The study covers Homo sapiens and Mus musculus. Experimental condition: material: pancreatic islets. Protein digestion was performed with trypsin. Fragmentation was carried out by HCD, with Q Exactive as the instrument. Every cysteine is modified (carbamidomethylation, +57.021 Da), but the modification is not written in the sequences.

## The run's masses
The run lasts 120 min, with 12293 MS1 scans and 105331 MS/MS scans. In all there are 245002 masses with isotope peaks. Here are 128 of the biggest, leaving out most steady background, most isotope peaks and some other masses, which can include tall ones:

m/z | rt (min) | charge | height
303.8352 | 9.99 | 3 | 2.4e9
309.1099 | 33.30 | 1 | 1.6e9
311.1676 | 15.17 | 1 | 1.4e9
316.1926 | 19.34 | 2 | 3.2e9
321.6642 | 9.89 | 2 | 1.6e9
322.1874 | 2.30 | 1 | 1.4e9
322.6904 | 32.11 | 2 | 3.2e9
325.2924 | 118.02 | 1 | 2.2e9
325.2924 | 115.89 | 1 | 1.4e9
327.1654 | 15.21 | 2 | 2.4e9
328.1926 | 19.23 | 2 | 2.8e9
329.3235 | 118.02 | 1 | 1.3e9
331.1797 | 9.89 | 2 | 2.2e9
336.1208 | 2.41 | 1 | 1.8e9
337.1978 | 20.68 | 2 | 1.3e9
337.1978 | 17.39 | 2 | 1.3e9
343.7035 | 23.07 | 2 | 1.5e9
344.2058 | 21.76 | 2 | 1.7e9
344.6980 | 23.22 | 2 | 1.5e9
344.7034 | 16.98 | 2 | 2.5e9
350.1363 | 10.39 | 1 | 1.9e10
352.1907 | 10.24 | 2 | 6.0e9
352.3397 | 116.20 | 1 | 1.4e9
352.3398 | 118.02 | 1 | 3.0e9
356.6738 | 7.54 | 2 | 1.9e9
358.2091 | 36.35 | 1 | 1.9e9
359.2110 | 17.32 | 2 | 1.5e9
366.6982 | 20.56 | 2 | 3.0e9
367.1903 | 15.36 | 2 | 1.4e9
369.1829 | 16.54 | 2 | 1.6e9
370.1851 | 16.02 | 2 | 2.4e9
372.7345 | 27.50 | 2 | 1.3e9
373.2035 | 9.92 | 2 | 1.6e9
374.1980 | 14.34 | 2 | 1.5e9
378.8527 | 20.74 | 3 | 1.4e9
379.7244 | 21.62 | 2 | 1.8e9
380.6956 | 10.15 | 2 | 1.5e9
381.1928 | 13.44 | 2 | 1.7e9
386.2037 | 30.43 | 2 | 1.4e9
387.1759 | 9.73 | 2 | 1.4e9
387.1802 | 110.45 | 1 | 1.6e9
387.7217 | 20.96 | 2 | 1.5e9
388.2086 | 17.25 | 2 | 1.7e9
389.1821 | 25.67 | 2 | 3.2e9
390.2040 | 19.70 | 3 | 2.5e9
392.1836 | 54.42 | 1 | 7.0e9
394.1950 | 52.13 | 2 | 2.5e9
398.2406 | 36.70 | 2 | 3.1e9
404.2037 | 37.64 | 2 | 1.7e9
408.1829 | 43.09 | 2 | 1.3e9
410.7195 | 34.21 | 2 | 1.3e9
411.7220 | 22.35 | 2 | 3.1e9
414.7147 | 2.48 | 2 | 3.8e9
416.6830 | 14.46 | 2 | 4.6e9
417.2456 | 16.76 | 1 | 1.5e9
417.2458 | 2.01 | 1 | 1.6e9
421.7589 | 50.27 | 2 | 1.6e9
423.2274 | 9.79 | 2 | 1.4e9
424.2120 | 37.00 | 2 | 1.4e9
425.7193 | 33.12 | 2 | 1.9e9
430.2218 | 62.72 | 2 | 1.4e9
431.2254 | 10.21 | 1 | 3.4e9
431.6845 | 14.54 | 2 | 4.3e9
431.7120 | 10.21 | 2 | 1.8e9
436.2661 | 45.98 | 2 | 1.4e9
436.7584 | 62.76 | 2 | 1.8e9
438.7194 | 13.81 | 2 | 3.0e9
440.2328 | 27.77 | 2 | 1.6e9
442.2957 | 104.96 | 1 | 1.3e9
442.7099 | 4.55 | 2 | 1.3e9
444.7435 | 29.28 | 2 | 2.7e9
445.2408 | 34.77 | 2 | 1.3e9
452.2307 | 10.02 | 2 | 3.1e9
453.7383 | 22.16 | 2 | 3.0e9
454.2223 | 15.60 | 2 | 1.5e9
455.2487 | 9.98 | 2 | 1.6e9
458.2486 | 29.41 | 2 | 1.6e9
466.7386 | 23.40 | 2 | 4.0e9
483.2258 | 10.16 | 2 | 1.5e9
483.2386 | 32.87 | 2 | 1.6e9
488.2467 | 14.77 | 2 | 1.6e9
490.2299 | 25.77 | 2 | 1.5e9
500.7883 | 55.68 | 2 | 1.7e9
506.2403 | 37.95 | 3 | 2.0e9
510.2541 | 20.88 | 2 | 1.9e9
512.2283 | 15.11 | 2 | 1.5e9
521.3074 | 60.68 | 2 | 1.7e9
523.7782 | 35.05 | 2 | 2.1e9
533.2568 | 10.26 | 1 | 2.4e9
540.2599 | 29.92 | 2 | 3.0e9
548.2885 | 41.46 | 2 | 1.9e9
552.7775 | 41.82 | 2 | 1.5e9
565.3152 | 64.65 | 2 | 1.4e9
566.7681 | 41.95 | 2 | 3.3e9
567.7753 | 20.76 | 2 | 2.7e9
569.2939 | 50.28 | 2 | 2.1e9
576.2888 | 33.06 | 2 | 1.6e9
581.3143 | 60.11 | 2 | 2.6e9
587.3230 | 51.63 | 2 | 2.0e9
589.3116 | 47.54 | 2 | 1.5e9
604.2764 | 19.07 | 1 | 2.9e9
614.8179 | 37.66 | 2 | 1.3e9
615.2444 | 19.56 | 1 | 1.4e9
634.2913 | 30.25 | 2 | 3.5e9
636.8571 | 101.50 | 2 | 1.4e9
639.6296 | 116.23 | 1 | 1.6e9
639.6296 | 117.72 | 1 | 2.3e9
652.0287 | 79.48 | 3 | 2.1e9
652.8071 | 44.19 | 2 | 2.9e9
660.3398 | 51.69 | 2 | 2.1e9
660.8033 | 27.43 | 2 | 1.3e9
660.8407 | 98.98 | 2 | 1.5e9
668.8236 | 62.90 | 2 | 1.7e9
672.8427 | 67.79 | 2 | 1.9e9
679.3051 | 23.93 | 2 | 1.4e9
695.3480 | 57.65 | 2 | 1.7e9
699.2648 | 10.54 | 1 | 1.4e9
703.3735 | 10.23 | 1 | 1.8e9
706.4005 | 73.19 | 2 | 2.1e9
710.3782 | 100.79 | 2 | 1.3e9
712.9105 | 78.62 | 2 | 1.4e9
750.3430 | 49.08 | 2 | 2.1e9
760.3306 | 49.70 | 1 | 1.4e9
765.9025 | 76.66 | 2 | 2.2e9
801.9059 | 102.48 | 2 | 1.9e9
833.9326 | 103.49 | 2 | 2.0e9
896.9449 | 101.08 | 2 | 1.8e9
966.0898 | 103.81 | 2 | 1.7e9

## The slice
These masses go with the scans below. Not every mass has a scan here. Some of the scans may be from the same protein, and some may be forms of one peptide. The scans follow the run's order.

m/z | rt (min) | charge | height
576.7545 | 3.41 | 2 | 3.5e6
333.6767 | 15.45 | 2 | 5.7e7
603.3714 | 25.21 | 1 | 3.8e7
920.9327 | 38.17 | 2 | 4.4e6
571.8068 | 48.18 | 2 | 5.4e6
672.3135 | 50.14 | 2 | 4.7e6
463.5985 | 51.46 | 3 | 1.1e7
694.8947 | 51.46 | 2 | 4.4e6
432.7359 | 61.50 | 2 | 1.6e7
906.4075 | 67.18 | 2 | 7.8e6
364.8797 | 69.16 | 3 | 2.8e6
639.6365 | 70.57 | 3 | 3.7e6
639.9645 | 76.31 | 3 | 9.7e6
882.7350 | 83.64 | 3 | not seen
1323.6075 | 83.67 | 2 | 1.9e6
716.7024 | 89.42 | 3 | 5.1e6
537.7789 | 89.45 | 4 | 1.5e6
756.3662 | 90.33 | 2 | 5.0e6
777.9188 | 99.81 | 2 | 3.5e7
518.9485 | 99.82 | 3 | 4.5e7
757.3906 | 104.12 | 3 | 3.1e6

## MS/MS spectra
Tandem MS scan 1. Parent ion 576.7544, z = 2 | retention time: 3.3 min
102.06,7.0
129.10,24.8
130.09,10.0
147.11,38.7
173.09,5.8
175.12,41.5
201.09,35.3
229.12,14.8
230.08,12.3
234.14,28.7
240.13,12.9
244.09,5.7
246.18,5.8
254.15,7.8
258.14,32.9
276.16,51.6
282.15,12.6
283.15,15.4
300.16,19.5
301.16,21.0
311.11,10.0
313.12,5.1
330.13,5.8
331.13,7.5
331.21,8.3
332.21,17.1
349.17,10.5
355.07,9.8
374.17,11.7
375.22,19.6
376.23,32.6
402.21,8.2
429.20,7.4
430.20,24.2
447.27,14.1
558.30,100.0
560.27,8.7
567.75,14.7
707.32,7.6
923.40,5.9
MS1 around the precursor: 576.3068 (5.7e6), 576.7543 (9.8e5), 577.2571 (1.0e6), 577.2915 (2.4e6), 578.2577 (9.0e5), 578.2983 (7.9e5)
Shortlist:
1. QTDTETQDSK [99%]
Ion assignments:
mz,ion
102.06,E immonium
129.10,y1-H2O
130.09,y1-NH3
147.11,y1
234.14,y2
349.17,y3
560.27,y5-H2O
567.75,precursor-H2O++
707.32,y6
923.40,y8

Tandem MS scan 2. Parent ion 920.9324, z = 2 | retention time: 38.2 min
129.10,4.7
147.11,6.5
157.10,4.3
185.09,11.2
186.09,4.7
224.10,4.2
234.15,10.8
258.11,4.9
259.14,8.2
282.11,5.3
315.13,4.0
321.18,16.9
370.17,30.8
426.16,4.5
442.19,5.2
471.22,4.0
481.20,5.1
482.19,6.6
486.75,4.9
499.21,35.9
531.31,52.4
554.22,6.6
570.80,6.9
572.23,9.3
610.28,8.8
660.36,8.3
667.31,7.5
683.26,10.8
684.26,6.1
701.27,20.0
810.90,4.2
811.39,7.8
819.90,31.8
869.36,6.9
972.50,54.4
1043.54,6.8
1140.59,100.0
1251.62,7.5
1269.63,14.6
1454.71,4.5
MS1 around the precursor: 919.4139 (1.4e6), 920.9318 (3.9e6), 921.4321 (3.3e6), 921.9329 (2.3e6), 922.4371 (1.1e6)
Shortlist:
1. DSPSGQEPAPSQEPLSSK [99%]
Ion assignments:
mz,ion
129.10,y1-H2O
147.11,y1
157.10,int. SP-CO
185.09,int. SP
186.09,int. GQ
234.15,y2
258.11,int. QE
282.11,b3-H2O
315.13,int. GQE
321.18,y3
370.17,int. PSGQ
426.16,b5-H2O
442.19,int. PSQE
486.75,y9++
499.21,int. PSGQE
531.31,y5
554.22,b6-H2O
570.80,y11++
572.23,b6
610.28,int. PAPSQE
660.36,y6
683.26,b7-H2O
701.27,b7
810.90,y16-H2O++
811.39,y16-NH3++
819.90,y16++
869.36,b9
972.50,y9
1043.54,y10
1140.59,y11
1251.62,y12-H2O
1269.63,y12
1454.71,y14

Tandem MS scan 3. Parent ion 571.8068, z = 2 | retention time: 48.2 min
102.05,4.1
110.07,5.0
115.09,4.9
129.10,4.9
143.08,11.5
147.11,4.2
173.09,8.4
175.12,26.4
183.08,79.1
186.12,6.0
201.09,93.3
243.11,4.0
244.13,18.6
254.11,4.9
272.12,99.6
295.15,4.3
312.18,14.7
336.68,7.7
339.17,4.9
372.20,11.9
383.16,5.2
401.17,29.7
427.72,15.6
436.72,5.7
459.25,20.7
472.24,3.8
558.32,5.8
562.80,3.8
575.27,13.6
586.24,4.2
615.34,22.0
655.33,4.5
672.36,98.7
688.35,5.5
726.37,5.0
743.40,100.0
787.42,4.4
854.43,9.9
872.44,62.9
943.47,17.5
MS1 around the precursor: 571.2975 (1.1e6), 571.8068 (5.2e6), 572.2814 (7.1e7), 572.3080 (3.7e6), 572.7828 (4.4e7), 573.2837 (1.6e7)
Shortlist:
1. QNIVLPSDEK [90%]
Ion assignments:
mz,ion
102.05,E immonium
129.10,y1-H2O
147.11,y1
243.11,b2
339.17,b3-NH3
562.80,precursor-H2O++
575.27,y5
688.35,y6
787.42,y7

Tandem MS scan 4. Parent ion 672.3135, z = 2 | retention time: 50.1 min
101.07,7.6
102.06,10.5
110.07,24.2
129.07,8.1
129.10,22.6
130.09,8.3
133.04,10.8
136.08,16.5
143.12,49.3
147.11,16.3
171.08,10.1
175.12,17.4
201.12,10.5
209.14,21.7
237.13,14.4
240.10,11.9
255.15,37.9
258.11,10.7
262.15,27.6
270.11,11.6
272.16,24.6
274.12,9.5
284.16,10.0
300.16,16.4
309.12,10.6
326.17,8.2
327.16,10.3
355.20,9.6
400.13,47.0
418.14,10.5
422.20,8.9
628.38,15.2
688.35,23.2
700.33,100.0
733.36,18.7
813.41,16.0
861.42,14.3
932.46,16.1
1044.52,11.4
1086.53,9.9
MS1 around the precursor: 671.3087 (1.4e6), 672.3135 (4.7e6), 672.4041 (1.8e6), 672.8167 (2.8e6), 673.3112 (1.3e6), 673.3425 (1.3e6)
Shortlist:
1. EQCLLPPEDSR [90%]
Ion assignments:
mz,ion
101.07,Q immonium
102.06,a1
133.04,C(cam) immonium
175.12,y1
240.10,b2-H2O
258.11,b2
262.15,y2
400.13,b3-H2O
418.14,b3
700.33,y6
813.41,y7
1086.53,y9

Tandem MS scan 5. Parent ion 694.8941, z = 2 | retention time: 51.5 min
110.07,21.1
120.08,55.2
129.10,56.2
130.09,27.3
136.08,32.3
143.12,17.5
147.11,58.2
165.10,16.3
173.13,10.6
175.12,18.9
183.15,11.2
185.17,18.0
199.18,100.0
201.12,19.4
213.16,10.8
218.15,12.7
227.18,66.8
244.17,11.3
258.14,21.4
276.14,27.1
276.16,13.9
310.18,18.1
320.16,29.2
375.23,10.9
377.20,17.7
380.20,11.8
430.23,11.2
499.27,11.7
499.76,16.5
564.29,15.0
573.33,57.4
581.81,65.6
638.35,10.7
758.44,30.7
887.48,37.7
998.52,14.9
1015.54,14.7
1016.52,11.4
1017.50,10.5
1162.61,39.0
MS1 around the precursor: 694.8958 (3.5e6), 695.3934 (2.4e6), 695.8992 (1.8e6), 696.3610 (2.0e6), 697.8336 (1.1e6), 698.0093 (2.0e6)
Shortlist:
1. LIFQEGKPVTEK [99%]
Ion assignments:
mz,ion
120.08,F immonium
129.10,y1-H2O
130.09,y1-NH3
147.11,y1
173.13,int. VT-CO
199.18,a2
201.12,int. VT
227.18,b2
258.14,y2-H2O
276.14,int. FQ
377.20,y3
499.27,y9-H2O++
499.76,y9-NH3++
573.33,y5
581.81,y10++
638.35,y11++
758.44,y7
887.48,y8
998.52,y9-NH3
1015.54,y9
1162.61,y10

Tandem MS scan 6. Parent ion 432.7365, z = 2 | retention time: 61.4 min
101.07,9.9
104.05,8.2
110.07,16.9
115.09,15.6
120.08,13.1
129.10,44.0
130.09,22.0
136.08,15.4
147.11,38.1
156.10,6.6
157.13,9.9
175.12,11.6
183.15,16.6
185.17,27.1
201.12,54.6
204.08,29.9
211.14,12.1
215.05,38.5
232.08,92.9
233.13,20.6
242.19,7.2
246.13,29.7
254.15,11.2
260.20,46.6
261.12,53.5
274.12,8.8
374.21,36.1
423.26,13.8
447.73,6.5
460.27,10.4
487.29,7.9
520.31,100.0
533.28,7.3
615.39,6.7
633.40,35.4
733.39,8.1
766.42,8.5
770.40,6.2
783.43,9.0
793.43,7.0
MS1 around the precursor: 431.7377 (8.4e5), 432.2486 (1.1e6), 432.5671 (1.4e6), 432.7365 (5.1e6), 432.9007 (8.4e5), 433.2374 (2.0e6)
Shortlist:
1. ACIPYLK [99%]
Ion assignments:
mz,ion
129.10,y1-H2O
130.09,y1-NH3
136.08,Y immonium
147.11,y1
183.15,int. IP-CO
204.08,a2
211.14,int. IP
232.08,b2
233.13,int. PY-CO
242.19,y2-H2O
246.13,int. CI-CO
260.20,y2
261.12,int. PY
274.12,int. CI
374.21,int. IPY
423.26,y3
487.29,int. IPYL
520.31,y4
633.40,y5
793.43,y6

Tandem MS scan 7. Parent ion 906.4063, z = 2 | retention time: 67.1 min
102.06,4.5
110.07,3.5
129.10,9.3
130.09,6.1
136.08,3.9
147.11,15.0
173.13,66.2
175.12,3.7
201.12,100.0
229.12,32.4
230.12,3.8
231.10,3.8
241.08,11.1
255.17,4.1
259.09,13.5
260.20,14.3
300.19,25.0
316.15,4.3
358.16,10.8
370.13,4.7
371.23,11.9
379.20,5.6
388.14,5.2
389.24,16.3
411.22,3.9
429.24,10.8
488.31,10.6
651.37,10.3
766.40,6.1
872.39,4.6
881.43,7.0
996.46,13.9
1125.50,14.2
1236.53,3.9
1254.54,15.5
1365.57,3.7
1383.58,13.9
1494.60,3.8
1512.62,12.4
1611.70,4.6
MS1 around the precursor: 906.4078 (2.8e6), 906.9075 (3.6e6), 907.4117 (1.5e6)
Shortlist:
1. SIVEEEEDDDYVELK [99%]
Ion assignments:
mz,ion
102.06,E immonium
129.10,y1-H2O
130.09,y1-NH3
136.08,Y immonium
147.11,y1
173.13,a2
201.12,b2
229.12,int. VE
231.10,int. EE-CO
241.08,int. EE-H2O
259.09,int. EE
260.20,y2
300.19,b3
358.16,int. VEE
370.13,int. EEE-H2O
371.23,y3-H2O
388.14,int. EEE
389.24,y3
411.22,b4-H2O
429.24,b4
488.31,y4
651.37,y5
766.40,y6
881.43,y7
996.46,y8
1125.50,y9
1236.53,y10-H2O
1254.54,y10
1365.57,y11-H2O
1383.58,y11
1494.60,y12-H2O
1512.62,y12
1611.70,y13

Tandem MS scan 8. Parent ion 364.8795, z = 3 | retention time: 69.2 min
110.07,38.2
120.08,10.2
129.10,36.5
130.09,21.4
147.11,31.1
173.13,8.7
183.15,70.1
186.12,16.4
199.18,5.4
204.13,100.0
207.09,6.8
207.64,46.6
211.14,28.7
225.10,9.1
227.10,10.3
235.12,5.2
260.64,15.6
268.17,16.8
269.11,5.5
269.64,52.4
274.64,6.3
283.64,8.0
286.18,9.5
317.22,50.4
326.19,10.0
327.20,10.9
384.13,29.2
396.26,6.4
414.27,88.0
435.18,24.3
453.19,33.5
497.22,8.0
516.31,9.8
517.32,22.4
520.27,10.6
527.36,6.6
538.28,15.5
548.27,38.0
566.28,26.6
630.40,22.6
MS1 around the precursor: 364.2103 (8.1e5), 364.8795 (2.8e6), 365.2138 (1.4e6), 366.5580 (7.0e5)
Shortlist:
1. PMHSLIPLGK [99%]
Ion assignments:
mz,ion
110.07,H immonium
129.10,y1-H2O
130.09,y1-NH3
147.11,y1
183.15,int. IP-CO
186.12,y2-H2O
204.13,y2
207.09,int. HS-H2O
207.64,y4++
211.14,int. IP
225.10,int. HS
227.10,b4++
268.17,int. PLG
269.11,int. MH
274.64,b5-H2O++
283.64,b5++
317.22,y3
396.26,y4-H2O
414.27,y4
435.18,b4-H2O
453.19,b4
527.36,y5
538.28,a5
548.27,b5-H2O
566.28,b5

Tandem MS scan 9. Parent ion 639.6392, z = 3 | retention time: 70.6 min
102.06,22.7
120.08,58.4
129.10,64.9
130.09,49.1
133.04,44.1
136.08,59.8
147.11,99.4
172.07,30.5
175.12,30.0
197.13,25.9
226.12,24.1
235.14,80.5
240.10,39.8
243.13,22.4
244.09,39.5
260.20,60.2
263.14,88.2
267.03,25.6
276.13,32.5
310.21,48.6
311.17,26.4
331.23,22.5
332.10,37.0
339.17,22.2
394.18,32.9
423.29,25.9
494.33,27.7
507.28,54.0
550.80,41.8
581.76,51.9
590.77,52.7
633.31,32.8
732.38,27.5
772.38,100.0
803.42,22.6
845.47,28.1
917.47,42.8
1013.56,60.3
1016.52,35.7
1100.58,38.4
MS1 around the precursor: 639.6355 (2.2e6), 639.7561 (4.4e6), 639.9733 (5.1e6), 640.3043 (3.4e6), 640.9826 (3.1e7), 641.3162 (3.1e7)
Shortlist:
1. NGCGGEIESPASSFHVLR [90%]
Ion assignments:
mz,ion
102.06,E immonium
120.08,F immonium
133.04,C(cam) immonium
172.07,b2
175.12,y1
244.09,int. GGE
332.10,b3
507.28,y9++
550.80,y10++
845.47,y7
1013.56,y9
1100.58,y10

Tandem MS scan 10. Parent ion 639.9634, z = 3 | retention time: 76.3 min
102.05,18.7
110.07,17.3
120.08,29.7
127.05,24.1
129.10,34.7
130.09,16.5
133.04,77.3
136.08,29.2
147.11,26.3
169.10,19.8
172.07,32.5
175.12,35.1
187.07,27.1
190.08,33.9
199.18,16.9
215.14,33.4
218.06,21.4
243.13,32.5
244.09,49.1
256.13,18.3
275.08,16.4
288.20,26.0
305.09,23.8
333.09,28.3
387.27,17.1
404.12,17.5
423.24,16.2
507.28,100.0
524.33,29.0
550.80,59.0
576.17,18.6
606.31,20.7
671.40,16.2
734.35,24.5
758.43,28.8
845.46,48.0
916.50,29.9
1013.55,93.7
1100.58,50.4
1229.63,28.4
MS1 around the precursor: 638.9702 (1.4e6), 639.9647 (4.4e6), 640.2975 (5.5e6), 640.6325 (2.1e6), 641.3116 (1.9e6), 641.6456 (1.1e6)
Relative to scan 9, this peptide measures about 0.97 Da heavier. The peaks in common include scan 9's y1, y7, y9, y9++, y10 and y10++.
Shortlist:
1. N(deam)GCGGEIESPASSFHVLR [90%]
Ion assignments:
mz,ion
102.05,E immonium
110.07,H immonium
120.08,F immonium
133.04,C(cam) immonium
169.10,int. PA
175.12,y1
187.07,int. GE
215.14,int. EI-CO
218.06,int. GC
243.13,int. EI
244.09,int. GGE
256.13,int. SPA
275.08,int. GCG
288.20,y2
305.09,a3
333.09,b3
387.27,y3
404.12,int. CGGE
423.24,y7++
507.28,y9++
524.33,y4
550.80,y10++
576.17,b6
606.31,y11-H2O++
671.40,y5
758.43,y6
845.46,y7
916.50,y8
1013.55,y9
1100.58,y10
1229.63,y11

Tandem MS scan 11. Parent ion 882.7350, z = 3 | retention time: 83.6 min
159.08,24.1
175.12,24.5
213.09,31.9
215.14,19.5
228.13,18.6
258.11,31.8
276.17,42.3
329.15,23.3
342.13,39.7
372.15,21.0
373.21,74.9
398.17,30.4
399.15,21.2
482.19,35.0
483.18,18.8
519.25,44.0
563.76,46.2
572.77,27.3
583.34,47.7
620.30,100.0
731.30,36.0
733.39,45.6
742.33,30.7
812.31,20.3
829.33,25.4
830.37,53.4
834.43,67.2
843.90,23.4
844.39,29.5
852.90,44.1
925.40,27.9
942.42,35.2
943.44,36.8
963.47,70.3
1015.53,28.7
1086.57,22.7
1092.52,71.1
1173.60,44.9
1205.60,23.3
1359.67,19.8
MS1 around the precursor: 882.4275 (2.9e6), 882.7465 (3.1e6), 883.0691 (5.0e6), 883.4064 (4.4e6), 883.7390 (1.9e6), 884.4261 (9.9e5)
Shortlist:
1. AEQENQELPDEGTLEETLTNETR [90%]
Ion assignments:
mz,ion
159.08,int. GT
175.12,y1
213.09,int. PD
215.14,int. TL
258.11,int. EQ
276.17,y2
329.15,b3
342.13,int. PDE
372.15,int. QEN
399.15,int. PDEG
519.25,y4
620.30,y5
733.39,y6
812.31,b7-NH3
829.33,b7
834.43,y7
843.90,y15-H2O++
844.39,y15-NH3++
852.90,y15++
925.40,b8-NH3
942.42,b8
963.47,y8
1092.52,y9
1205.60,y10

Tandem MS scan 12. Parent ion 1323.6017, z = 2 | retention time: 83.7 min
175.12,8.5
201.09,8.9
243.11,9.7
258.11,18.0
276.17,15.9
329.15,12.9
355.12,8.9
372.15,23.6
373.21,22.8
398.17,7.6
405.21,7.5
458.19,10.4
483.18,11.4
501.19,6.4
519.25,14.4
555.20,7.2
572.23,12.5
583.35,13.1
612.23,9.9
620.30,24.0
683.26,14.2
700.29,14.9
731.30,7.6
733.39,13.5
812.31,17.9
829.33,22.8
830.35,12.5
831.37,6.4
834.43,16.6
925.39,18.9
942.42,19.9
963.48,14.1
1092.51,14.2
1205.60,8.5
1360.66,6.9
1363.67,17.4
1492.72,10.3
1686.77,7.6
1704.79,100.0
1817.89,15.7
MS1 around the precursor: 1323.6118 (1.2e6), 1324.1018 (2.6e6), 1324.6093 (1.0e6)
Same neutral mass as scan 11, in a different charge state and at about the same time. Shared peaks include that scan's y2, y4, y5, y6, y7, y8, y9 and y10.
Shortlist:
1. AEQENQELPDEGTLEETLTNETR [99%]
Ion assignments:
mz,ion
175.12,y1
201.09,b2
243.11,int. NQ
258.11,int. EQ
276.17,y2
329.15,b3
372.15,int. QEN
405.21,y3
458.19,b4
501.19,int. EQEN
519.25,y4
555.20,b5-NH3
572.23,b5
620.30,y5
683.26,b6-NH3
700.29,b6
733.39,y6
812.31,b7-NH3
829.33,b7
834.43,y7
925.39,b8-NH3
942.42,b8
963.48,y8
1092.51,y9
1205.60,y10
1363.67,y12
1492.72,y13
1686.77,y15-H2O
1704.79,y15
1817.89,y16

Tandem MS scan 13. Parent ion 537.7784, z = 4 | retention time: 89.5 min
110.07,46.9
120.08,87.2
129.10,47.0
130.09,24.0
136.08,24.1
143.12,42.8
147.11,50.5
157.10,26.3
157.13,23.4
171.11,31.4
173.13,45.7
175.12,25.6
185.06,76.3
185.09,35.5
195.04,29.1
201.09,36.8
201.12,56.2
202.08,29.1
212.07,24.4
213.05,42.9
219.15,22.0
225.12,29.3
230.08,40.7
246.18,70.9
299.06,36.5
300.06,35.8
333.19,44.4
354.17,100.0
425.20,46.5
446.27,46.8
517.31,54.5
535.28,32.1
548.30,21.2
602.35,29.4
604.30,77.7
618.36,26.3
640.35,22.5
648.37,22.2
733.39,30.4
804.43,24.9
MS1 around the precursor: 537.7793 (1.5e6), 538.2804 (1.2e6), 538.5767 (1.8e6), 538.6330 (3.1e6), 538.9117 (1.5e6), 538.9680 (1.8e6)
Shortlist:
1. DNPSIFVHSPHALMLQDVK [90%]
Ion assignments:
mz,ion
110.07,H immonium
120.08,F immonium
129.10,y1-H2O
130.09,y1-NH3
147.11,y1
202.08,a2
212.07,b2-H2O
213.05,b2-NH3
230.08,b2
246.18,y2
733.39,y6

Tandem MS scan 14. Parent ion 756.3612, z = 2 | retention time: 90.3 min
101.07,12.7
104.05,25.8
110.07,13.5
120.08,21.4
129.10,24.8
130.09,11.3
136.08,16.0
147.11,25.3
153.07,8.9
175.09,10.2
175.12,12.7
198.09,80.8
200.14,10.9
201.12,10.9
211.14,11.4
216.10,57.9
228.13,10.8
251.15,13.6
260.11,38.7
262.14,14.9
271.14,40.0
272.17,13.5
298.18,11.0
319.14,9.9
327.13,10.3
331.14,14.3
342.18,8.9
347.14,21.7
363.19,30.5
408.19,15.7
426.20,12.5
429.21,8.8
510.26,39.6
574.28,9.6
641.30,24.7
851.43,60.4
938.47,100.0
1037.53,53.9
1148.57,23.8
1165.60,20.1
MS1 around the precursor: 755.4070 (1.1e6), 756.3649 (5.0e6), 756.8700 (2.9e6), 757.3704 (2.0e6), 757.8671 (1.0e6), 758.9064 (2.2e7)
Shortlist:
1. GSAMQVSPLMFTDK [90%]
Ion assignments:
mz,ion
101.07,Q immonium
104.05,M immonium
120.08,F immonium
129.10,y1-H2O
130.09,y1-NH3
147.11,y1
198.09,b3-H2O
200.14,int. QV-CO
211.14,int. PL
216.10,b3
228.13,int. QV
260.11,int. MQ
262.14,y2
298.18,int. SPL
319.14,a4
331.14,int. AMQ
342.18,int. PLM
347.14,b4
363.19,y3
429.21,int. SPLM
510.26,y4
641.30,y5
851.43,y7
938.47,y8
1037.53,y9
1148.57,y10-NH3
1165.60,y10

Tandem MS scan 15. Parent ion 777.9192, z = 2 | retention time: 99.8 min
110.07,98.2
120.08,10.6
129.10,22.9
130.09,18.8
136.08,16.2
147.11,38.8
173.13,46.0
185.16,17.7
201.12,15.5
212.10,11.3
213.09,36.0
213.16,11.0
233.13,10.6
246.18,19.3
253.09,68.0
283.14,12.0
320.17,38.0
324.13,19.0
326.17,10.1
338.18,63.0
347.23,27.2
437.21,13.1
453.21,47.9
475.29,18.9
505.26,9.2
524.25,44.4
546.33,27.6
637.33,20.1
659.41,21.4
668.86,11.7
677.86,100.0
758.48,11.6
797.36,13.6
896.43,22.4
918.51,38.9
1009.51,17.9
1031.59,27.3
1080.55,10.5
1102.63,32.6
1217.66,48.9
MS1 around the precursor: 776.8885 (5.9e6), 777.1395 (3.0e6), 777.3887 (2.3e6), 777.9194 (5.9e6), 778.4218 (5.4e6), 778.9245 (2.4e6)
Shortlist:
1. SLHDALCVLAQTVK [99%]
Ion assignments:
mz,ion
110.07,H immonium
129.10,y1-H2O
130.09,y1-NH3
147.11,y1
173.13,a2
185.16,int. VL-CO
201.12,b2
213.16,int. VL
246.18,y2
253.09,int. HD
320.17,b3-H2O
324.13,int. HDA
338.18,b3
347.23,y3
437.21,int. LHDA
453.21,b4
475.29,y4
505.26,b9++
524.25,b5
546.33,y5
637.33,b6
659.41,y6
668.86,y12-H2O++
677.86,y12++
758.48,y7
797.36,b7
896.43,b8
918.51,y8
1009.51,b9
1031.59,y9
1080.55,b10
1102.63,y10
1217.66,y11

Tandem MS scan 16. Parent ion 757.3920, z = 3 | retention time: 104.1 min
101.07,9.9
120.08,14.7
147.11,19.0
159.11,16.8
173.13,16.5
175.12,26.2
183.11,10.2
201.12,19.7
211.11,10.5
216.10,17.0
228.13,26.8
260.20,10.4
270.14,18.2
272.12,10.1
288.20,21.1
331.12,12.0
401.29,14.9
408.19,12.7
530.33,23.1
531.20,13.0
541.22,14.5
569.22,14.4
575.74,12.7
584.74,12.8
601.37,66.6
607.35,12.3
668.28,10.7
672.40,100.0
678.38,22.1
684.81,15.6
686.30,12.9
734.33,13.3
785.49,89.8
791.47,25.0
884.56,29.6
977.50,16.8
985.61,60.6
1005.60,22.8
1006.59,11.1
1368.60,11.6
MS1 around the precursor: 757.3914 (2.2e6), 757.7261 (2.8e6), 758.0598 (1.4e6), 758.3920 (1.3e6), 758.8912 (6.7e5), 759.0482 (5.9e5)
Shortlist:
1. VQD(-h2o)DEVGDGTTSVTVLAAELLR [25%]
2. VQDD(-h2o)EVGDGTTSVTVLAAELLR [25%]
3. VQDDEVGD(-h2o)GTTSVTVLAAELLR [15%]
4. VQDDE(-h2o)VGDGTTSVTVLAAELLR [5%]
5. something unlisted [30%]
The fragments leave the site open.
Ion assignments, assuming the first:
mz,ion
101.07,Q immonium
173.13,int. VT-CO
175.12,y1
183.11,int. VT-H2O
201.12,int. VT
211.11,b2-NH3
228.13,b2
272.12,int. VGD
288.20,y2
331.12,int. GDGT
401.29,y3
530.33,y4
541.22,a5
569.22,b5
601.37,y5
672.40,y6
785.49,y7
884.56,y8
985.61,y9
1368.60,b14-H2O

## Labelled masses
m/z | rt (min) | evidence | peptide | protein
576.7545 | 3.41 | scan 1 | QTDTETQDSK | LRBA
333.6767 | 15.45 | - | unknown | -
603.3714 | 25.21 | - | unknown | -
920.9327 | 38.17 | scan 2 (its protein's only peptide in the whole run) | DSPSGQEPAPSQEPLSSK | RGS3 (rests on one peptide)
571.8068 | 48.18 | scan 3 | QNIVLPSDEK | OTUD4
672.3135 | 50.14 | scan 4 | EQCLLPPEDSR | COMTD1
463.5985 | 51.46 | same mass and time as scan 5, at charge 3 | LIFQEGKPVTEK | LRBA
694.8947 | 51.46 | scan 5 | LIFQEGKPVTEK | LRBA
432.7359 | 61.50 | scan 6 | ACIPYLK | HSDL2
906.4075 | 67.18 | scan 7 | SIVEEEEDDDYVELK | LRBA
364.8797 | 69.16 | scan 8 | PMHSLIPLGK | LRBA
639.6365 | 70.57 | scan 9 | NGCGGEIESPASSFHVLR | ITGB5
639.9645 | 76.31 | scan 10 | N(deam)GCGGEIESPASSFHVLR | ITGB5
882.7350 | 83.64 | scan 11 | AEQENQELPDEGTLEETLTNETR | LRBA
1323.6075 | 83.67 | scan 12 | AEQENQELPDEGTLEETLTNETR | LRBA
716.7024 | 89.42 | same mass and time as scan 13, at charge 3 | DNPSIFVHSPHALMLQDVK | LRBA
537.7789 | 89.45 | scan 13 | DNPSIFVHSPHALMLQDVK | LRBA
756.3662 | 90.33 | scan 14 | GSAMQVSPLMFTDK | LRBA
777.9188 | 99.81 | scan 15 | SLHDALCVLAQTVK | CCT2
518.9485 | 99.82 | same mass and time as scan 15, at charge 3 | SLHDALCVLAQTVK | CCT2
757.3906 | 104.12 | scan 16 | VQD(-h2o)DEVGDGTTSVTVLAAELLR (only a guess) | CCT2, if the peptide is right

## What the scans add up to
- Scans 1, 5, 7, 8, 11, 12, 13 and 14: 7 peptides of Lipopolysaccharide-responsive and beige-like anchor protein (LRBA, P50851). These scans cover residues 438-456, 1021-1043, 1100-1114, 1154-1175, 1474-1483 and 2490-2503 of its 2863 residues.